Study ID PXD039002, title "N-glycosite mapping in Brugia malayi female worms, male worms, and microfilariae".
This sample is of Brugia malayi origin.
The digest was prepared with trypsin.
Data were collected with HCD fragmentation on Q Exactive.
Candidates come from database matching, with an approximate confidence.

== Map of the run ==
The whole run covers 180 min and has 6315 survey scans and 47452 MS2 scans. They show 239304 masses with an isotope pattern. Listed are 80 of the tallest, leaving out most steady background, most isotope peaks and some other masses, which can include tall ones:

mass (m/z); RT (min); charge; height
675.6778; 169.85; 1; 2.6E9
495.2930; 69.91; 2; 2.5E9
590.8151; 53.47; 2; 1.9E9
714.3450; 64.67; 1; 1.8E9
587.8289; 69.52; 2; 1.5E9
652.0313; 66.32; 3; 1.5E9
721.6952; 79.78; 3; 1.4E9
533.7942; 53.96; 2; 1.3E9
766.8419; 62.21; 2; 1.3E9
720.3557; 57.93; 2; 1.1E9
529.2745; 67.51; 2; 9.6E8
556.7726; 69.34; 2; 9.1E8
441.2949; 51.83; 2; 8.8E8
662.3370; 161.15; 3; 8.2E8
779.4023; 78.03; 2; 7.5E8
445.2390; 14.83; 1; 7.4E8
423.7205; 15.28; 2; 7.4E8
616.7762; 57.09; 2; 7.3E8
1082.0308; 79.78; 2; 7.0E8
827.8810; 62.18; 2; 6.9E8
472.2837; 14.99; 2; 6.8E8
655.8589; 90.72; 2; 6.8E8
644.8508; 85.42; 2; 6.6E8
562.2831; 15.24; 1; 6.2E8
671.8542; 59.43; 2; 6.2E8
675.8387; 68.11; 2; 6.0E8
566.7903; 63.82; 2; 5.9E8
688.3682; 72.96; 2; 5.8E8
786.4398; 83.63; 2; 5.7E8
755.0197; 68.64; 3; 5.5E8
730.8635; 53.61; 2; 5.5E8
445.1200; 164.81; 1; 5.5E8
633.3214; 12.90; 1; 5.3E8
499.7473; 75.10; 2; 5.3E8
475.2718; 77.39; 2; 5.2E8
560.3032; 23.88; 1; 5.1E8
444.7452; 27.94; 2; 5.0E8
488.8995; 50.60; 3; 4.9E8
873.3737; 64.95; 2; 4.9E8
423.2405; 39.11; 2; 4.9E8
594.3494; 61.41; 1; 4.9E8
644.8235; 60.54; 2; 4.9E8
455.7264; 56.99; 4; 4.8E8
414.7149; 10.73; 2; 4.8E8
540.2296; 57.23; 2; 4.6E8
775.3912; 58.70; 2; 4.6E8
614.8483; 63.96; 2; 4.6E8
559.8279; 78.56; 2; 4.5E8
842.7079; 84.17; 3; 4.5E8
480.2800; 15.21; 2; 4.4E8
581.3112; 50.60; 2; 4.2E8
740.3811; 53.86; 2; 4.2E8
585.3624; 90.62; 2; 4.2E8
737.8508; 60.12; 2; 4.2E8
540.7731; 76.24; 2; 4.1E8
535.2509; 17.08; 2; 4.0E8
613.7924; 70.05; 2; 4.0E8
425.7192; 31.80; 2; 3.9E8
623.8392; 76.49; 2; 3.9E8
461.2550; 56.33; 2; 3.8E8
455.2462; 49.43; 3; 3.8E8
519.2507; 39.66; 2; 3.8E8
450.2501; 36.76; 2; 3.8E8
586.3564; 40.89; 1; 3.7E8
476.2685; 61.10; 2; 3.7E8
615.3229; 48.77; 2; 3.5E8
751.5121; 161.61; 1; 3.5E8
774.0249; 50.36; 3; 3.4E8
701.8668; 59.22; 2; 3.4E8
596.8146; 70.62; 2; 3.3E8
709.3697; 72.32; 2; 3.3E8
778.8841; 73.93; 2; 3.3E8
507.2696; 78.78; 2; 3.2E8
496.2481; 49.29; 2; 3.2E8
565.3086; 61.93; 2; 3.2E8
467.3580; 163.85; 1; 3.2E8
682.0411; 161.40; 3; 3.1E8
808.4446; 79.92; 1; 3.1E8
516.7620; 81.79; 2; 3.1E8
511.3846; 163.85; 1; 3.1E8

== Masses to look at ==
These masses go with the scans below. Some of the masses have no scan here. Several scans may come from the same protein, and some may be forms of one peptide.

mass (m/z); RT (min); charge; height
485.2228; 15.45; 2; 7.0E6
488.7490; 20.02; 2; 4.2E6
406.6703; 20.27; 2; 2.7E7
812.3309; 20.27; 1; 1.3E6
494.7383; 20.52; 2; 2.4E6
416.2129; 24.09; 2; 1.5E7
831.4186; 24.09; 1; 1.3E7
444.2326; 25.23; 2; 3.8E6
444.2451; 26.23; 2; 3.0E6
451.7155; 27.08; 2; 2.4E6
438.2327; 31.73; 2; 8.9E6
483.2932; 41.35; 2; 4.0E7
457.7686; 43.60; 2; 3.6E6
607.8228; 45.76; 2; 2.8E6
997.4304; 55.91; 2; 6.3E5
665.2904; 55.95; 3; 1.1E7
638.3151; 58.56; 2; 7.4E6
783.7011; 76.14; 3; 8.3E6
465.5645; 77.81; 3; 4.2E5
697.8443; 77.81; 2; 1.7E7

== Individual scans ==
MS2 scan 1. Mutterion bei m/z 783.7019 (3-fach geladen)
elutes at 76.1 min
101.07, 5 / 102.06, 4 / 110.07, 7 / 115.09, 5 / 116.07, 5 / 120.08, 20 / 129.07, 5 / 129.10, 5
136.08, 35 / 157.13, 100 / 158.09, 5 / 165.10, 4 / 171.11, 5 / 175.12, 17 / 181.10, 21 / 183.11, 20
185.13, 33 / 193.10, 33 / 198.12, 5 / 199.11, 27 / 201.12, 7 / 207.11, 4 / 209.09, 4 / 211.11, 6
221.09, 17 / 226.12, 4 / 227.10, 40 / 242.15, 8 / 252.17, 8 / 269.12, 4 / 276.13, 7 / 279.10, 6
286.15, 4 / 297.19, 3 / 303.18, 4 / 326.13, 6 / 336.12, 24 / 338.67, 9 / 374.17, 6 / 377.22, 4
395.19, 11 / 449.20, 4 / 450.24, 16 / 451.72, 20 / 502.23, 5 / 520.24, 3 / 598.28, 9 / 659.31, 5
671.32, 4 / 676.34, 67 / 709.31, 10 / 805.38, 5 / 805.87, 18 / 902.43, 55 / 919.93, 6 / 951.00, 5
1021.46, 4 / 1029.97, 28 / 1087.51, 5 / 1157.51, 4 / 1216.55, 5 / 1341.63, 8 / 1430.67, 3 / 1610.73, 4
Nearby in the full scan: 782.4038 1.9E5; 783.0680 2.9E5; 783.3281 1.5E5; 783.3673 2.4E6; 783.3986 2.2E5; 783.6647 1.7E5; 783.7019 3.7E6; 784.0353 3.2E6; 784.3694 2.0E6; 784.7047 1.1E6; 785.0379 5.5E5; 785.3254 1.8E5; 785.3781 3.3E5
Best match: unknown

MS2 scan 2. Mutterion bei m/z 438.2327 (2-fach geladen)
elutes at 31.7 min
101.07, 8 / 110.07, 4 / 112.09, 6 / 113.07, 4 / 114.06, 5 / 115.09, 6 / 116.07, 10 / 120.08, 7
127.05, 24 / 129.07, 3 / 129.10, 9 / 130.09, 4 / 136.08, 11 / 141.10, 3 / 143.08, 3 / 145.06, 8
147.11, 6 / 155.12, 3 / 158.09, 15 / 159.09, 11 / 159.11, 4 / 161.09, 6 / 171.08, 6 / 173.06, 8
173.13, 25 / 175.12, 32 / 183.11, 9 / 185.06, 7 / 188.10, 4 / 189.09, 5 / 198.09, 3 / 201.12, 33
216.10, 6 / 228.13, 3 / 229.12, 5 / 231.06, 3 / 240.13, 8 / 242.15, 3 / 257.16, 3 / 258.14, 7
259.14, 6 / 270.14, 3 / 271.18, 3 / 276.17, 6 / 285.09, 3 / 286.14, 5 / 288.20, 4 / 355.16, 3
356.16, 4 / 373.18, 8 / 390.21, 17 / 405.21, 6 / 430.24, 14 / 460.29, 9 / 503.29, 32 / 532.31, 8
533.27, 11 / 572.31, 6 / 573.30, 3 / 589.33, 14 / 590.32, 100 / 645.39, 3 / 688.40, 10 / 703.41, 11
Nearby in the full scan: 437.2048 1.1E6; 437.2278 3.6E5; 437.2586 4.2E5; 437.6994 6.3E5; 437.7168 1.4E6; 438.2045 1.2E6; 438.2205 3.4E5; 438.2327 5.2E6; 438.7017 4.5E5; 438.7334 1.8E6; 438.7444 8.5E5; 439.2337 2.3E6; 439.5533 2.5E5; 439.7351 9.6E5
Best match: GDISLNTR 99%
Protein: Bm5121 (Bm5121, A0A0I9N4X4)
Matched peaks:
y1	175.12
y2	276.17
y3	390.21
y4	503.29
y5	590.32
y6	703.41
b2	173.06
b3	286.14
y1-NH3	158.09
y2-NH3	259.14
y3-NH3	373.18
y5-H2O	572.31
y5-NH3	573.30
b4-H2O	355.16
a2	145.06
a3	258.14
int IS-CO	173.13
int IS-H2O	183.11
int NT-CO	188.10
int NT-H2O	198.09
int IS	201.12
int NT	216.10
int LN	228.13
int DI	229.12
R-NH3 immonium	112.09

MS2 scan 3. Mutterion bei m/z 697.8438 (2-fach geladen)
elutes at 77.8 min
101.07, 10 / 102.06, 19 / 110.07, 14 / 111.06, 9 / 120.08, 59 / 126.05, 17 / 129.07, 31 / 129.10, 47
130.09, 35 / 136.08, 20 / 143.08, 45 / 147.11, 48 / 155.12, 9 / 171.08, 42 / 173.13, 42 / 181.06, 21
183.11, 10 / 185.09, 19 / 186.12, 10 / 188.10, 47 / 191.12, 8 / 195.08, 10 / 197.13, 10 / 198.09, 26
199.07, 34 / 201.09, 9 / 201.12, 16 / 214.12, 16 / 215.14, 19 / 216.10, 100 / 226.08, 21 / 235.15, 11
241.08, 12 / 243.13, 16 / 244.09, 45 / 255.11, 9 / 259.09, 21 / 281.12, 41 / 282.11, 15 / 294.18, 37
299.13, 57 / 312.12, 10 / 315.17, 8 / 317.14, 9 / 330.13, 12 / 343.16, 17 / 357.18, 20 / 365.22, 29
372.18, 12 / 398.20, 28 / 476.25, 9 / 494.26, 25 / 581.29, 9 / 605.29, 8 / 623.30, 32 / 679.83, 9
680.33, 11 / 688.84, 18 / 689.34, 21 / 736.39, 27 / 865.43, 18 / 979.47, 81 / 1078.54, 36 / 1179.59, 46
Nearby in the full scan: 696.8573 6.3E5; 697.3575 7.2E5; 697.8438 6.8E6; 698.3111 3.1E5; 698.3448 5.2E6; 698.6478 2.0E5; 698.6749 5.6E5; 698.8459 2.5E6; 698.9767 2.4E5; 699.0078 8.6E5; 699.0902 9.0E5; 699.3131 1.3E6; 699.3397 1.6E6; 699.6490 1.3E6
Best match: NTTVNEIEEAFK 99%
Protein: V-type proton ATPase subunit F (bma-vha-9, A0A1I9G267)
Matched peaks:
y1	147.11
y2	294.18
y3	365.22
y4	494.26
y5	623.30
y6	736.39
y7	865.43
y8	979.47
y9	1078.54
y10	1179.59
b2	216.10
b3	317.14
y1-H2O	129.10
y1-NH3	130.09
y4-H2O	476.25
y5-H2O	605.29
y10-H2O(2+)	581.29
b2-H2O	198.09
b2-NH3	199.07
b3-H2O	299.13
b4-H2O	398.20
a2	188.10
precursor-H2O(2+)	688.84
int TV-CO	173.13
int TV-H2O	183.11
int VN-CO	186.12
int EA	201.09
int TV	201.12
int VN	214.12
int EI-CO	215.14
int NE-H2O	226.08
int EE-H2O	241.08
int EI	243.13
int NE	244.09
int EE	259.09
int EEA-H2O	312.12
int TVN	315.17
int EEA	330.13
int VNE	343.16
int NEI	357.18
int EIE	372.18
E immonium	102.06
F immonium	120.08
precursor-H2O(2+) isotope	689.34

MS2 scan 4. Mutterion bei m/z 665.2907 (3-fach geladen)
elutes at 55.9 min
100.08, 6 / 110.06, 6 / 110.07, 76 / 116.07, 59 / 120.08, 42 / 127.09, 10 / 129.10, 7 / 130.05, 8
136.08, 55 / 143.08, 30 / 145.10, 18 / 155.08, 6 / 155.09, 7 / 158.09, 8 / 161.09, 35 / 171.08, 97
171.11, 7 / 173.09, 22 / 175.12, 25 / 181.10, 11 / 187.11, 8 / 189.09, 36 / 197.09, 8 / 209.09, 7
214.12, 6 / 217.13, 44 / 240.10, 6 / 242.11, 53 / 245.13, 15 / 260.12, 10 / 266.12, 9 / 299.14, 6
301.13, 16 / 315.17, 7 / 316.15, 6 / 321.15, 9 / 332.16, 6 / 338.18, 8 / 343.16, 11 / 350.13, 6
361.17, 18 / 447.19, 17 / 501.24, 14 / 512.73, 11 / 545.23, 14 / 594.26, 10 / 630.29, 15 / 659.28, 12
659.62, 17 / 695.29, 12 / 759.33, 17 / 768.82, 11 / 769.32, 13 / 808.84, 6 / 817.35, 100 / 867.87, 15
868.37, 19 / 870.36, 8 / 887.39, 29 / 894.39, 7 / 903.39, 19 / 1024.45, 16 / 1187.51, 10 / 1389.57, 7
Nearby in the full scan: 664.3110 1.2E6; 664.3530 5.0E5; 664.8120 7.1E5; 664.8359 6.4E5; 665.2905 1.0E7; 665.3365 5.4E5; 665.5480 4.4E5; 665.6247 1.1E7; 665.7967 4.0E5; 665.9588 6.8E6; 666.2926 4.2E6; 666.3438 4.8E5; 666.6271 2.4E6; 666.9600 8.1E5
Best match: STATPFSDYHQEEYYR 99%
Protein: Bm2363, isoform d; Bm2363, isoform e (Bma-ajm-1, A0A4E9EYC4)
Matched peaks:
y1	175.12
y2	338.18
y3	501.24
y4	630.29
y5	759.33
y6	887.39
y7	1024.45
y7(2+)	512.73
y8	1187.51
y8(2+)	594.26
y10	1389.57
y10(2+)	695.29
y11(2+)	768.82
y12(2+)	817.35
y13(2+)	867.87
y14(2+)	903.39
b2	189.09
b3	260.12
b4	361.17
y1-NH3	158.09
y2-NH3	321.15
y6-NH3	870.36
y12-NH3(2+)	808.84
y14-H2O(2+)	894.39
b2-H2O	171.08
b3-H2O	242.11
b4-H2O	343.16
b10-H2O(2+)	545.23
a2	161.09
precursor-H2O(3+)	659.28
precursor-NH3(3+)	659.62
int TA-CO	145.10
int TA-H2O	155.08
int TA	173.09
int PF-CO	217.13
int PF	245.13
int HQ	266.12
int YH	301.13
int PFS	332.16
int FSD	350.13
int PFSD	447.19
H immonium	110.07
F immonium	120.08
Y immonium	136.08
y11(2+) isotope	769.32
y13(2+) isotope	868.37

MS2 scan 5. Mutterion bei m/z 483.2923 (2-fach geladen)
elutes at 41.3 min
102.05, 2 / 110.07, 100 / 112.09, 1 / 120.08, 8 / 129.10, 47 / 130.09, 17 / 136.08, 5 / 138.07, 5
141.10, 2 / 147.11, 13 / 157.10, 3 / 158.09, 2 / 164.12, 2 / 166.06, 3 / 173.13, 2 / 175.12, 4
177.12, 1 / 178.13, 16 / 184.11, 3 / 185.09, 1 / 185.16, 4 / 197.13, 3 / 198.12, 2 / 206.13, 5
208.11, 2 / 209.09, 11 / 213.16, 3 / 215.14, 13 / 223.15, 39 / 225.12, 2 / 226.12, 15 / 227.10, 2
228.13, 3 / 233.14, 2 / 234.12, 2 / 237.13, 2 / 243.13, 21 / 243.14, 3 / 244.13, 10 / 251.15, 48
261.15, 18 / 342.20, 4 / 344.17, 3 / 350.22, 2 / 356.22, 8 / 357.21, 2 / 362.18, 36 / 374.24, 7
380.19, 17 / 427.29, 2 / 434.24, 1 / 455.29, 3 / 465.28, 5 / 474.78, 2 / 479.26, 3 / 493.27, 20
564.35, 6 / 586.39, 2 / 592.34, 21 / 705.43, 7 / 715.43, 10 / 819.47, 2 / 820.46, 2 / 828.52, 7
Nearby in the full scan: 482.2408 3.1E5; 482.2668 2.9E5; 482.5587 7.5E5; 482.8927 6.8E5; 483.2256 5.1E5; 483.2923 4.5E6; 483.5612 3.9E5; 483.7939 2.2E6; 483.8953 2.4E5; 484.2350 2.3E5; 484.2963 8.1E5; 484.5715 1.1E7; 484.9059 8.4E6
Best match: HLELVINK 99%
Protein: Hypothetical 19.4 kDa protein ZC395.10 in chromosome III, putative (Bma-daf-41, A0A4E9FFC5)
Matched peaks:
y1	147.11
y2	261.15
y3	374.24
y5	586.39
y6	715.43
y7	828.52
b2	251.15
b3	380.19
b4	493.27
b5	592.34
b6	705.43
b7	819.47
y1-H2O	129.10
y1-NH3	130.09
y2-H2O	243.14
y2-NH3	244.13
y3-NH3	357.21
b2-H2O	233.14
b3-H2O	362.18
a2	223.15
a4	465.28
a5	564.35
precursor-NH3(2+)	474.78
int LV-CO	185.16
int LV	213.16
int LE-CO	215.14
int LE-H2O	225.12
int IN	228.13
int LE	243.13
int ELV	342.20
int LEL	356.22
int LELV	455.29
E immonium	102.05
H immonium	110.07

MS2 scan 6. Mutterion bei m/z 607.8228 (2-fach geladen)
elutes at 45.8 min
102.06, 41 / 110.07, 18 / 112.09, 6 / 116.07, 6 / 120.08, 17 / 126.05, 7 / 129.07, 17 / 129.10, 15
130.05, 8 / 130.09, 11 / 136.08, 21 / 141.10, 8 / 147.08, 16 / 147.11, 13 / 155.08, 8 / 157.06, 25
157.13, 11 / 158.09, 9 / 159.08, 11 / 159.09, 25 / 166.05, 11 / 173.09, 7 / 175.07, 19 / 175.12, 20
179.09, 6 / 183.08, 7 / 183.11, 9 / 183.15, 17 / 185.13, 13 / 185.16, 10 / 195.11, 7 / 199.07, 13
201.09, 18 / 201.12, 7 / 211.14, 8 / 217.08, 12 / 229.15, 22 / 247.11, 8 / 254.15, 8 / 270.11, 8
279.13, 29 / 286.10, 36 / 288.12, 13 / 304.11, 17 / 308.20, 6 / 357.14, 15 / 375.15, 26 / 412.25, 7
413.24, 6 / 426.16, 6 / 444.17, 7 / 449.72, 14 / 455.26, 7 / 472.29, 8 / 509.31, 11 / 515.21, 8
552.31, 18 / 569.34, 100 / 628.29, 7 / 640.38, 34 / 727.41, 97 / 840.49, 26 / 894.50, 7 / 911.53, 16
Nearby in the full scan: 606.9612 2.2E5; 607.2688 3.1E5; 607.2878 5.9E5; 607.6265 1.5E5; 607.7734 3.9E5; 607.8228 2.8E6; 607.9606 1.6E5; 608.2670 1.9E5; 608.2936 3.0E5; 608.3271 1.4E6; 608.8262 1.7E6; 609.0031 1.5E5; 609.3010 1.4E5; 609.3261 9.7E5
Best match: SSEALSAPPLSR 99%
Protein: Bm2363, isoform d; Bm2363, isoform e (Bma-ajm-1, A0A4E9EYC4)
Matched peaks:
y1	175.12
y4	472.29
y5	569.34
y6	640.38
y7	727.41
y8	840.49
y9	911.53
b2	175.07
b3	304.11
b4	375.15
y1-NH3	158.09
y4-NH3	455.26
y5-NH3	552.31
y9-NH3	894.50
b2-H2O	157.06
b3-H2O	286.10
b4-H2O	357.14
b7-H2O	628.29
a2	147.08
int AL-CO	157.13
int SA	159.08
int EA-CO	173.09
int EA-H2O	183.08
int LS-H2O	183.11
int PL-CO	183.15
int AL	185.13
int PP	195.11
int SE-H2O	199.07
int EA	201.09
int LS	201.12
int PL	211.14
int SE	217.08
int SEA-H2O	270.11
int SEA	288.12
int PPL	308.20
E immonium	102.06
R-NH3 immonium	112.09

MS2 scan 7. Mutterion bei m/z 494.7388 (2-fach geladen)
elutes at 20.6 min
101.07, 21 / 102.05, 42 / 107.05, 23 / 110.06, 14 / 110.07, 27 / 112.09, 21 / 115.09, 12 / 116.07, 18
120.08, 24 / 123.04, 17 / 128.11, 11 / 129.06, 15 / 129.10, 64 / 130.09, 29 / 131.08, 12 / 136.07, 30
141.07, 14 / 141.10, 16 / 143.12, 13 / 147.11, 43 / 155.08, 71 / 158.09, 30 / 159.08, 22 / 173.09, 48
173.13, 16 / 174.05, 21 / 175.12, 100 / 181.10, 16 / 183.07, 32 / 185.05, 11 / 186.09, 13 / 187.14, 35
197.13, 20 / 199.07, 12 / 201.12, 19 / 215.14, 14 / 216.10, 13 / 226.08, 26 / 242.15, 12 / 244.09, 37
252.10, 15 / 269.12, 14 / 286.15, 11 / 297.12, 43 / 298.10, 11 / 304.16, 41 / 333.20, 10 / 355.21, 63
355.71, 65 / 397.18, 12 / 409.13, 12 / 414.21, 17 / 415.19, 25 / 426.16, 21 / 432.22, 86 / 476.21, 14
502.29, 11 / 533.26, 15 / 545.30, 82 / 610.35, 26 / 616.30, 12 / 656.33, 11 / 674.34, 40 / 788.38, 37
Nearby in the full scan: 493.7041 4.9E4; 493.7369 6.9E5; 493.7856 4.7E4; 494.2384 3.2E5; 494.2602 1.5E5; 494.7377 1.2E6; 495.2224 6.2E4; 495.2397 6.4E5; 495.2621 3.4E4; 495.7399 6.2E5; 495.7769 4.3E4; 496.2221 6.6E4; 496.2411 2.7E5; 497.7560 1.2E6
Best match: EANELQER 99%
Protein: Bm2363, isoform d; Bm2363, isoform e (Bma-ajm-1, A0A4E9EYC4)
Matched peaks:
y1	175.12
y2	304.16
y3	432.22
y4	545.30
y5	674.34
y6	788.38
y1-NH3	158.09
y2-H2O	286.15
y3-H2O	414.21
y3-NH3	415.19
y5-H2O	656.33
b2-H2O	183.07
b3-H2O	297.12
b3-NH3	298.10
b4-H2O	426.16
a1	102.05
a2	173.09
Q immonium	101.07
R-NH3 immonium	112.09

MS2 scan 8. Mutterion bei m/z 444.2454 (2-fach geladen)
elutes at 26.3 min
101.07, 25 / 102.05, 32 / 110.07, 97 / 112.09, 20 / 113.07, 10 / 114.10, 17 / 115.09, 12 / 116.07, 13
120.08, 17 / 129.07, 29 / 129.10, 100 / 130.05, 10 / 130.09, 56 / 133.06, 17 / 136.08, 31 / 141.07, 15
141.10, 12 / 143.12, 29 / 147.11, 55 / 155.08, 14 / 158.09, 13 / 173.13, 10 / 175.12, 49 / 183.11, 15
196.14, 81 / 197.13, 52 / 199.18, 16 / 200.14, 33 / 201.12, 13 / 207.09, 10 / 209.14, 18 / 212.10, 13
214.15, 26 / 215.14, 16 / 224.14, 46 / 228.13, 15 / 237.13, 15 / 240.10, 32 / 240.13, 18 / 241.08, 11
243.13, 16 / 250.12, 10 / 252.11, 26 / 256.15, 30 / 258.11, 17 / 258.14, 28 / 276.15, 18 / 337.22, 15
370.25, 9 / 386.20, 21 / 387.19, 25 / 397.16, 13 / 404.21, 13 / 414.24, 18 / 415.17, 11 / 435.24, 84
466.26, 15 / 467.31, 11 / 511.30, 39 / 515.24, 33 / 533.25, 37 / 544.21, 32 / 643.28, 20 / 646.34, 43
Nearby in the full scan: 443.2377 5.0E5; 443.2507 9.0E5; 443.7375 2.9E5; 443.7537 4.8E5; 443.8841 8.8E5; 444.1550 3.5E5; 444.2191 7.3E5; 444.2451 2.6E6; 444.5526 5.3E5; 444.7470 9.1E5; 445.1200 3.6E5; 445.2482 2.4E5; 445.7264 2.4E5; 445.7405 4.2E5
Best match: QLLEQEK 99%
Protein: Bm2363, isoform d; Bm2363, isoform e (Bma-ajm-1, A0A4E9EYC4)
Matched peaks:
y1	147.11
y2	276.15
y3	404.21
y4	533.25
y5	646.34
y1-H2O	129.10
y1-NH3	130.09
y2-H2O	258.14
y3-H2O	386.20
y3-NH3	387.19
y4-H2O	515.24
b2-H2O	224.14
b3-H2O	337.22
b4-H2O	466.26
a1	101.07
a2	214.15
precursor-H2O(2+)	435.24
E immonium	102.05

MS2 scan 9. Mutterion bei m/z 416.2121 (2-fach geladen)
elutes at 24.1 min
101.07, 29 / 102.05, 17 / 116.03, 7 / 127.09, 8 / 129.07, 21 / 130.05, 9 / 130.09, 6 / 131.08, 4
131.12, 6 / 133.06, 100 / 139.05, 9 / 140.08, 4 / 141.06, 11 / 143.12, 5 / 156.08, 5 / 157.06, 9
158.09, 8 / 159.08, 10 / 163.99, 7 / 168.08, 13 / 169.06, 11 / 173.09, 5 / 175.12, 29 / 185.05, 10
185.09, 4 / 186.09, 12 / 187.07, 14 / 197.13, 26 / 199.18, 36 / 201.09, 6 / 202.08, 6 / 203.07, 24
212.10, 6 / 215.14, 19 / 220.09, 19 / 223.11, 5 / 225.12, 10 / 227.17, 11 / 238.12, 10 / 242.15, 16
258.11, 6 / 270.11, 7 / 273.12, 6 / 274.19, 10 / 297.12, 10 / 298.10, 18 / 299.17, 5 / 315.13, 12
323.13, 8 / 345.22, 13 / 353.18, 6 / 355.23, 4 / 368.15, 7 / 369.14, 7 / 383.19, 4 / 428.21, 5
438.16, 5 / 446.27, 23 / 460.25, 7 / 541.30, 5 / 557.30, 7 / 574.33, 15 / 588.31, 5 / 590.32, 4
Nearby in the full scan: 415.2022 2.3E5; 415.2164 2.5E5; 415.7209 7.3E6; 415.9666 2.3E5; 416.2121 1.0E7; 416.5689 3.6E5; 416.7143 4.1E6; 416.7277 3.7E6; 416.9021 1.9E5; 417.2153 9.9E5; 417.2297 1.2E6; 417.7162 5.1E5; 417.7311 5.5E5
Best match: ILQGEASN 98%
Protein: Bm5121 (Bm5121, A0A0I9N4X4)
Matched peaks:
y1	133.06
y2	220.09
b2	227.17
b3	355.23
b5	541.30
y1-NH3	116.03
y2-H2O	202.08
y2-NH3	203.07
y3-H2O	273.12
a2	199.18
int GEA	258.11
int QGE-H2O	297.12
int LQG	299.17
int QGE	315.13
int LQGE	428.21
Q immonium	101.07
E immonium	102.05

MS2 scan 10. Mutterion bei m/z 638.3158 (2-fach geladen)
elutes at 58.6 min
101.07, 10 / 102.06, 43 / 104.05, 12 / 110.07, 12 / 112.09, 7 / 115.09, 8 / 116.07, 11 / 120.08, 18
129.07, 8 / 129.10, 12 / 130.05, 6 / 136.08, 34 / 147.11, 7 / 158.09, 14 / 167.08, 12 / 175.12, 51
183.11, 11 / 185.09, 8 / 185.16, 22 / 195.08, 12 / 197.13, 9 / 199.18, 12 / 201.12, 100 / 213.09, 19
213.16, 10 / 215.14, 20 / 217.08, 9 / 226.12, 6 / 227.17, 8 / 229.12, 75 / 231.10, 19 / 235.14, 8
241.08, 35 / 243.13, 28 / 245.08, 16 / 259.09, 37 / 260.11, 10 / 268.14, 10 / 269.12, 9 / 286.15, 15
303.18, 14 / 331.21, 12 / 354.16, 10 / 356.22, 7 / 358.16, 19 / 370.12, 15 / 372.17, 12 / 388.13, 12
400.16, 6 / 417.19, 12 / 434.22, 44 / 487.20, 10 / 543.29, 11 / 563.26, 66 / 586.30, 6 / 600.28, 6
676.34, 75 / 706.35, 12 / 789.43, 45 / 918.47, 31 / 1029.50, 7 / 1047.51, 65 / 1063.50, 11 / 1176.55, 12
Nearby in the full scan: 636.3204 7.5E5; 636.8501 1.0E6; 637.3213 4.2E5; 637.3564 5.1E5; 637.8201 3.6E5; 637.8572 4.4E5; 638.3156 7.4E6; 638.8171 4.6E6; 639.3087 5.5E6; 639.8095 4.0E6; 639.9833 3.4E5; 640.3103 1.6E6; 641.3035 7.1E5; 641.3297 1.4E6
Best match: VEEELLEMQR 99%
Protein: Bm2363, isoform d; Bm2363, isoform e (Bma-ajm-1, A0A4E9EYC4)
Matched peaks:
y1	175.12
y2	303.18
y3	434.22
y4	563.26
y5	676.34
y6	789.43
y7	918.47
y8	1047.51
y9	1176.55
b2	229.12
b3	358.16
b4	487.20
b5	600.28
y1-NH3	158.09
y2-NH3	286.15
y3-NH3	417.19
y8-H2O	1029.50
a2	201.12
int LL-CO	199.18
int EL-CO	215.14
int LL	227.17
int EE-CO	231.10
int EE-H2O	241.08
int EL	243.13
int EE	259.09
int MQ	260.11
int EEL-H2O	354.16
int ELL	356.22
int EEE-H2O	370.12
int EEL	372.17
int EEE	388.13
Q immonium	101.07
E immonium	102.06
M immonium	104.05
R-NH3 immonium	112.09

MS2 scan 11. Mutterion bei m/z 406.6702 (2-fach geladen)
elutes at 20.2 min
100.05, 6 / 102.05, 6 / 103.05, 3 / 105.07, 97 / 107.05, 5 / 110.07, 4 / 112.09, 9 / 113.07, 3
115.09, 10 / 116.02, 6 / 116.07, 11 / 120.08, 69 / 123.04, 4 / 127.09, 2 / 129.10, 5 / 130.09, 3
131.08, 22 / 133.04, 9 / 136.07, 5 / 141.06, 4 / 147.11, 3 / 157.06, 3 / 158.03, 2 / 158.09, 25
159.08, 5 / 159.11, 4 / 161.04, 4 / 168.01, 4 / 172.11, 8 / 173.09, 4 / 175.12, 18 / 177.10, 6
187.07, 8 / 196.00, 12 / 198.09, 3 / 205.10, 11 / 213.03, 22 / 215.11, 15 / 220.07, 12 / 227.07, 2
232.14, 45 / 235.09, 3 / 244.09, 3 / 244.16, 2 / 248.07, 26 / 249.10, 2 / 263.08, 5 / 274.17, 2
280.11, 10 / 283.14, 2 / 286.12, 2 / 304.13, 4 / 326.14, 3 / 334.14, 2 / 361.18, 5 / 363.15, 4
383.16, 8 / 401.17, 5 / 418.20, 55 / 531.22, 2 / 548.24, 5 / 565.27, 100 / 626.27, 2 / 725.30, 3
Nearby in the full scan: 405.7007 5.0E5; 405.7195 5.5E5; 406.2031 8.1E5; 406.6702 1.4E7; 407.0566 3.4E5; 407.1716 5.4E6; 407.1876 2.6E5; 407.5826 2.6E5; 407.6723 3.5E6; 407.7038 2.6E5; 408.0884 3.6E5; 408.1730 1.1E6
Best match: SC[Carbamidomethyl]FGEGR 99%
Protein: Bm5121 (Bm5121, A0A0I9N4X4)
Matched peaks:
y1	175.12
y2	232.14
y3	361.18
y4	418.20
y5	565.27
y5(2+)	283.14
y6	725.30
y6(2+)	363.15
b2	248.07
y1-NH3	158.09
y2-NH3	215.11
y4-NH3	401.17
y5-NH3	548.24
a2	220.07
int GE-CO	159.08
int FG-CO	177.10
int GE	187.07
int FG	205.10
int GEG	244.09
int FGE	334.14
E immonium	102.05
R-NH3 immonium	112.09
F immonium	120.08
C(cam) immonium	133.04

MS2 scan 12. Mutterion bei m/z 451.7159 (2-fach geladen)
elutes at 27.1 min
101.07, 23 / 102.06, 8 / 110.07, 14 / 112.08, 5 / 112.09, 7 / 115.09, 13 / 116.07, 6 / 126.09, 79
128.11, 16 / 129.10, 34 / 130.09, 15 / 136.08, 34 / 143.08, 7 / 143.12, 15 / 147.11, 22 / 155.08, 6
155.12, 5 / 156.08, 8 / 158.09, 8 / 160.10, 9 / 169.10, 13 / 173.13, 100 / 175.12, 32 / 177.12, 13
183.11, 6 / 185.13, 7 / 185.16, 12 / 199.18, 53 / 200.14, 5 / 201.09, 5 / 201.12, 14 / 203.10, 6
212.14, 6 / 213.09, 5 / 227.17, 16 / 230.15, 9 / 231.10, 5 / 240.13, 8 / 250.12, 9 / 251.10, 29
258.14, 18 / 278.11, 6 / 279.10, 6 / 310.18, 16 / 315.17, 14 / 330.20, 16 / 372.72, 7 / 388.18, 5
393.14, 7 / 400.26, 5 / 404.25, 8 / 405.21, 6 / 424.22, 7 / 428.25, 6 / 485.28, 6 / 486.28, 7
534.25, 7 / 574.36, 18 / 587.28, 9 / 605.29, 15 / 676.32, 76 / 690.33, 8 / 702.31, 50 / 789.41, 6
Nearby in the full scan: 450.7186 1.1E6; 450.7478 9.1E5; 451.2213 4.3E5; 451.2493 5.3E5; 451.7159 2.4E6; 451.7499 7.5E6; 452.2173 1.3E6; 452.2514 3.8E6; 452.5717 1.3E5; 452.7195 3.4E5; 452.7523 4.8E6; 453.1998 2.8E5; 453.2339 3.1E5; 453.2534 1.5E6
Best match: TVDYNYK 99%
Protein: Bm2363, isoform d; Bm2363, isoform e (Bma-ajm-1, A0A4E9EYC4)
Matched peaks:
y1	147.11
y2	310.18
y3	424.22
y4	587.28
y5	702.31
b2	201.12
y1-H2O	129.10
y1-NH3	130.09
b2-H2O	183.11
a2	173.13
int DYN	393.14
Y immonium	136.08

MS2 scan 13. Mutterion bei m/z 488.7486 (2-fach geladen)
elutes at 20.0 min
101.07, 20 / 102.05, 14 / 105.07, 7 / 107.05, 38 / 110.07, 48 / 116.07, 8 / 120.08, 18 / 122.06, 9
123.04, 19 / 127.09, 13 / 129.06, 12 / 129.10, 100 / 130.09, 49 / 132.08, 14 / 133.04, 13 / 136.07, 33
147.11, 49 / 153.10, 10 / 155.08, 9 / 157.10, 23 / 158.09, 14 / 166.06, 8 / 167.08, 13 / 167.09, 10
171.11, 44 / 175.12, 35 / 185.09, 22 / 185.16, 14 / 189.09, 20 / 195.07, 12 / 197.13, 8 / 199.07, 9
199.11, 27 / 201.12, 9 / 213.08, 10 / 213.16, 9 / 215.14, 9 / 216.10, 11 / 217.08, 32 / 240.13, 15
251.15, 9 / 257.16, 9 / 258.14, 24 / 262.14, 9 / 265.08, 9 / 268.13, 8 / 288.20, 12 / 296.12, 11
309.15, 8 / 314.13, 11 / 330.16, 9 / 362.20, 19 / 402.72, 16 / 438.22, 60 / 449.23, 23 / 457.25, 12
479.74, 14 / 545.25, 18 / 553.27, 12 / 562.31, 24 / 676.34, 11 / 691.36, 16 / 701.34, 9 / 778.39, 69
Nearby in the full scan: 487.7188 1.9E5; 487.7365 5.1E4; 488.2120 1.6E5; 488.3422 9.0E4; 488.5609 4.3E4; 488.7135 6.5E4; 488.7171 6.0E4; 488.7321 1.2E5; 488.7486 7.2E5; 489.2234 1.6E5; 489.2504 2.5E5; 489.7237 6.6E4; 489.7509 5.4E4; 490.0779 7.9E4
Best match: TPSELSSQK 99%
Protein: Bm2363, isoform d; Bm2363, isoform e (Bma-ajm-1, A0A4E9EYC4)
Matched peaks:
y1	147.11
y3	362.20
y4	449.23
y5	562.31
y6	691.36
y7	778.39
y8(2+)	438.22
b2	199.11
y1-H2O	129.10
y1-NH3	130.09
y2-H2O	257.16
b3-H2O	268.13
a2	171.11
a3	258.14
precursor-H2O(2+)	479.74
int PSE-H2O	296.12
int PSE	314.13
int SEL	330.16
Q immonium	101.07
E immonium	102.05

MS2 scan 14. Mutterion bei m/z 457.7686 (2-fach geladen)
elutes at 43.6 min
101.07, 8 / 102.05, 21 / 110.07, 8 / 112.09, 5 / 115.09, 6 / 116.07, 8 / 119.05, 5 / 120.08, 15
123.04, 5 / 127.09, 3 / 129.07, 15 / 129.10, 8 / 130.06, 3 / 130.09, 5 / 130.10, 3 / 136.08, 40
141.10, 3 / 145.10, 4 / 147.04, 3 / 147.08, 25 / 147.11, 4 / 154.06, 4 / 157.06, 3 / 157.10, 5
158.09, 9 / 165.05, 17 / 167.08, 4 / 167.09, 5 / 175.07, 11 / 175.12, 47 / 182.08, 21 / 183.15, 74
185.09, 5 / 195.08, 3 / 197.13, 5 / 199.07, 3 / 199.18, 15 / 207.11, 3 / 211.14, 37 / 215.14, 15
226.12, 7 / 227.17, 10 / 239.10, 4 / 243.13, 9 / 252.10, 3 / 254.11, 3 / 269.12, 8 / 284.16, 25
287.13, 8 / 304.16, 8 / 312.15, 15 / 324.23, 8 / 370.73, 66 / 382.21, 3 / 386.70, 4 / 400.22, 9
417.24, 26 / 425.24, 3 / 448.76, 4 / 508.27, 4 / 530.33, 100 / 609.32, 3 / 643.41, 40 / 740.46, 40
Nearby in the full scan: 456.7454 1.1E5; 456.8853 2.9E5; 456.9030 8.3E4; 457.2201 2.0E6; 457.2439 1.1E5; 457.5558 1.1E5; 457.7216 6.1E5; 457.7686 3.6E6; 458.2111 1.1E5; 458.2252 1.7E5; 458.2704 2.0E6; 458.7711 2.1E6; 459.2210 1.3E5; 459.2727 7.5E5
Best match: SSPIILER 99%
Protein: Bm2363, isoform d; Bm2363, isoform e (Bma-ajm-1, A0A4E9EYC4)
Matched peaks:
y1	175.12
y2	304.16
y3	417.24
y4	530.33
y5	643.41
y6	740.46
y6(2+)	370.73
b2	175.07
y1-NH3	158.09
y2-NH3	287.13
y3-NH3	400.22
b2-H2O	157.06
b3-H2O	254.11
a2	147.08
precursor-H2O(2+)	448.76
int SP-CO	157.10
int SP-H2O	167.08
int PI-CO	183.15
int SP	185.09
int II-CO	199.18
int PI	211.14
int LE-CO	215.14
int II	227.17
int LE	243.13
int PII	324.23
E immonium	102.05
R-NH3 immonium	112.09

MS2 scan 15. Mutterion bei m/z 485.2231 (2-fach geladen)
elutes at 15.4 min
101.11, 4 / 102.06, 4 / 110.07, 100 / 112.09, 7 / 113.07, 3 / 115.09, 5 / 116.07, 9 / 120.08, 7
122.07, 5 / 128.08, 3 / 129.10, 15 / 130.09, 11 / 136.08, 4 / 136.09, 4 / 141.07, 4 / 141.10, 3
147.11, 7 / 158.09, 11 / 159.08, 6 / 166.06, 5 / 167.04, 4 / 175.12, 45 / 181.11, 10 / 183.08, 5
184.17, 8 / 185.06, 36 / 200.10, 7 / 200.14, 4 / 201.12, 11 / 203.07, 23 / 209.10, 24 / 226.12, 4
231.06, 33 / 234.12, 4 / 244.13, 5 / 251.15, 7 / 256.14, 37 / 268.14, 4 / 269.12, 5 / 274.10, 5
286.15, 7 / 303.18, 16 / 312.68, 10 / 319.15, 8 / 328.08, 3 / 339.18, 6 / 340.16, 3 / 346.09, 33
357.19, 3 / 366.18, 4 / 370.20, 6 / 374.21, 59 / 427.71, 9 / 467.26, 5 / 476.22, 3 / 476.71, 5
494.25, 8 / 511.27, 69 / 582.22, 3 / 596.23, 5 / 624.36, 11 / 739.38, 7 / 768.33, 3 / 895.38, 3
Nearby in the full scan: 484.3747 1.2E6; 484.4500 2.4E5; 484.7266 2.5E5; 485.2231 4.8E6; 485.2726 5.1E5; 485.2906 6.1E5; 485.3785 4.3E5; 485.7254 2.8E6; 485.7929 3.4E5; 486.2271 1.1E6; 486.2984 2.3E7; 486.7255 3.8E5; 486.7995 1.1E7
Best match: DDDIHAQR 99%
Protein: Bm2363, isoform d; Bm2363, isoform e (Bma-ajm-1, A0A4E9EYC4)
Matched peaks:
y1	175.12
y2	303.18
y3	374.21
y4	511.27
y4(2+)	256.14
y5	624.36
y5(2+)	312.68
y6	739.38
y6(2+)	370.20
y7(2+)	427.71
b2	231.06
b3	346.09
b5	596.23
y1-NH3	158.09
y2-NH3	286.15
y3-NH3	357.19
y4-NH3	494.25
b3-H2O	328.08
a2	203.07
precursor-H2O(2+)	476.22
precursor-NH3(2+)	476.71
int HA-CO	181.11
int AQ	200.10
int HA	209.10
int IH	251.15
int DIH	366.18
H immonium	110.07
R-NH3 immonium	112.09

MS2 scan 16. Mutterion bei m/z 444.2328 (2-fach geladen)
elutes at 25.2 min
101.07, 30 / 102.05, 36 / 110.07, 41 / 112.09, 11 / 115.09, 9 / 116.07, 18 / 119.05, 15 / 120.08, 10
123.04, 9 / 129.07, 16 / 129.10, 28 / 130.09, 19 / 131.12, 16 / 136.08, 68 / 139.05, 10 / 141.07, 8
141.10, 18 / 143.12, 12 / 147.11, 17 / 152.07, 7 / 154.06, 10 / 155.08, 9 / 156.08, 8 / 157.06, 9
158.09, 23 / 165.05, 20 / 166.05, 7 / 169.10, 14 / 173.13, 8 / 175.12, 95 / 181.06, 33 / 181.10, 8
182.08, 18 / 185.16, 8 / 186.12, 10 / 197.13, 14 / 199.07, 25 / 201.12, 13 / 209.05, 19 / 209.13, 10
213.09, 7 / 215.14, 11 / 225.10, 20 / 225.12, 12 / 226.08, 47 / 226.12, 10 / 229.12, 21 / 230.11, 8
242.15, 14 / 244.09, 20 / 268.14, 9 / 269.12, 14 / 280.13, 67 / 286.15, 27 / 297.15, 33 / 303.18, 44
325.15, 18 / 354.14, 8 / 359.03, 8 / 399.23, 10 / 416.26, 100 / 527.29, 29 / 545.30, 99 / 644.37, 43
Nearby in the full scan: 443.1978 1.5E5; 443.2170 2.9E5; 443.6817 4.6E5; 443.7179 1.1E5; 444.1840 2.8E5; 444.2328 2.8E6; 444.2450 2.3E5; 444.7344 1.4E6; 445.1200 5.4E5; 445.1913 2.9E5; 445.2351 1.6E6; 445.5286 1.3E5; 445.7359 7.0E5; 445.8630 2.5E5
Best match: ENVELQR 99%
Protein: Bm2363, isoform d; Bm2363, isoform e (Bma-ajm-1, A0A4E9EYC4)
Matched peaks:
y1	175.12
y2	303.18
y3	416.26
y4	545.30
y5	644.37
b2	244.09
y1-NH3	158.09
y2-NH3	286.15
y3-NH3	399.23
y4-H2O	527.29
b2-H2O	226.08
b3-H2O	325.15
a1	102.05
int VE-CO	201.12
int VE	229.12
int LQ	242.15
Q immonium	101.07
R-NH3 immonium	112.09

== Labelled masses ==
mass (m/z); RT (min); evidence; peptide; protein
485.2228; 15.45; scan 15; DDDIHAQR; Bma-ajm-1
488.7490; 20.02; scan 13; TPSELSSQK; Bma-ajm-1
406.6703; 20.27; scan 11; SC[Carbamidomethyl]FGEGR; Bm5121 (A0A0I9N4X4)
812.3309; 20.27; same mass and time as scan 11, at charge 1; SC[Carbamidomethyl]FGEGR; Bm5121 (A0A0I9N4X4)
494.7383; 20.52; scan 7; EANELQER; Bma-ajm-1
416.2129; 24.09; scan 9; ILQGEASN; Bm5121 (A0A0I9N4X4)
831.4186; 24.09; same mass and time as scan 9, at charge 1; ILQGEASN; Bm5121 (A0A0I9N4X4)
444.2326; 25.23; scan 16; ENVELQR; Bma-ajm-1
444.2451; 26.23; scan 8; QLLEQEK; Bma-ajm-1
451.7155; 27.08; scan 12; TVDYNYK; Bma-ajm-1
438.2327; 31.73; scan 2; GDISLNTR; Bm5121 (A0A0I9N4X4)
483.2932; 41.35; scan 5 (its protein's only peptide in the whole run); HLELVINK; Bma-daf-41 (rests on one peptide)
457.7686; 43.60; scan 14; SSPIILER; Bma-ajm-1
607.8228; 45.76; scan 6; SSEALSAPPLSR; Bma-ajm-1
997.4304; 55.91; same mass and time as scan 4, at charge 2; STATPFSDYHQEEYYR; Bma-ajm-1
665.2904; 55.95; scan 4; STATPFSDYHQEEYYR; Bma-ajm-1
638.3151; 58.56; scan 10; VEEELLEMQR; Bma-ajm-1
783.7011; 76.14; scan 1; not assigned; -
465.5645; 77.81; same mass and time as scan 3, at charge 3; NTTVNEIEEAFK; bma-vha-9
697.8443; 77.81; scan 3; NTTVNEIEEAFK; bma-vha-9

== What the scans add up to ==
- Scans 2, 9 and 11: 3 peptides of Bm5121 (Bm5121, A0A0I9N4X4). These scans cover residues 23-30, 63-69 and 153-160 of its 160 residues.
- Scans 4, 6, 7, 8, 10, 12, 13, 14, 15 and 16: 10 peptides of Bm2363, isoform d; Bm2363, isoform e (Bma-ajm-1, A0A4E9EYC4). These scans cover residues 676-684, 693-700, 732-747, 759-778, 795-801, 883-889, 1021-1030, 1211-1218 and 1239-1245 of its 2105 residues.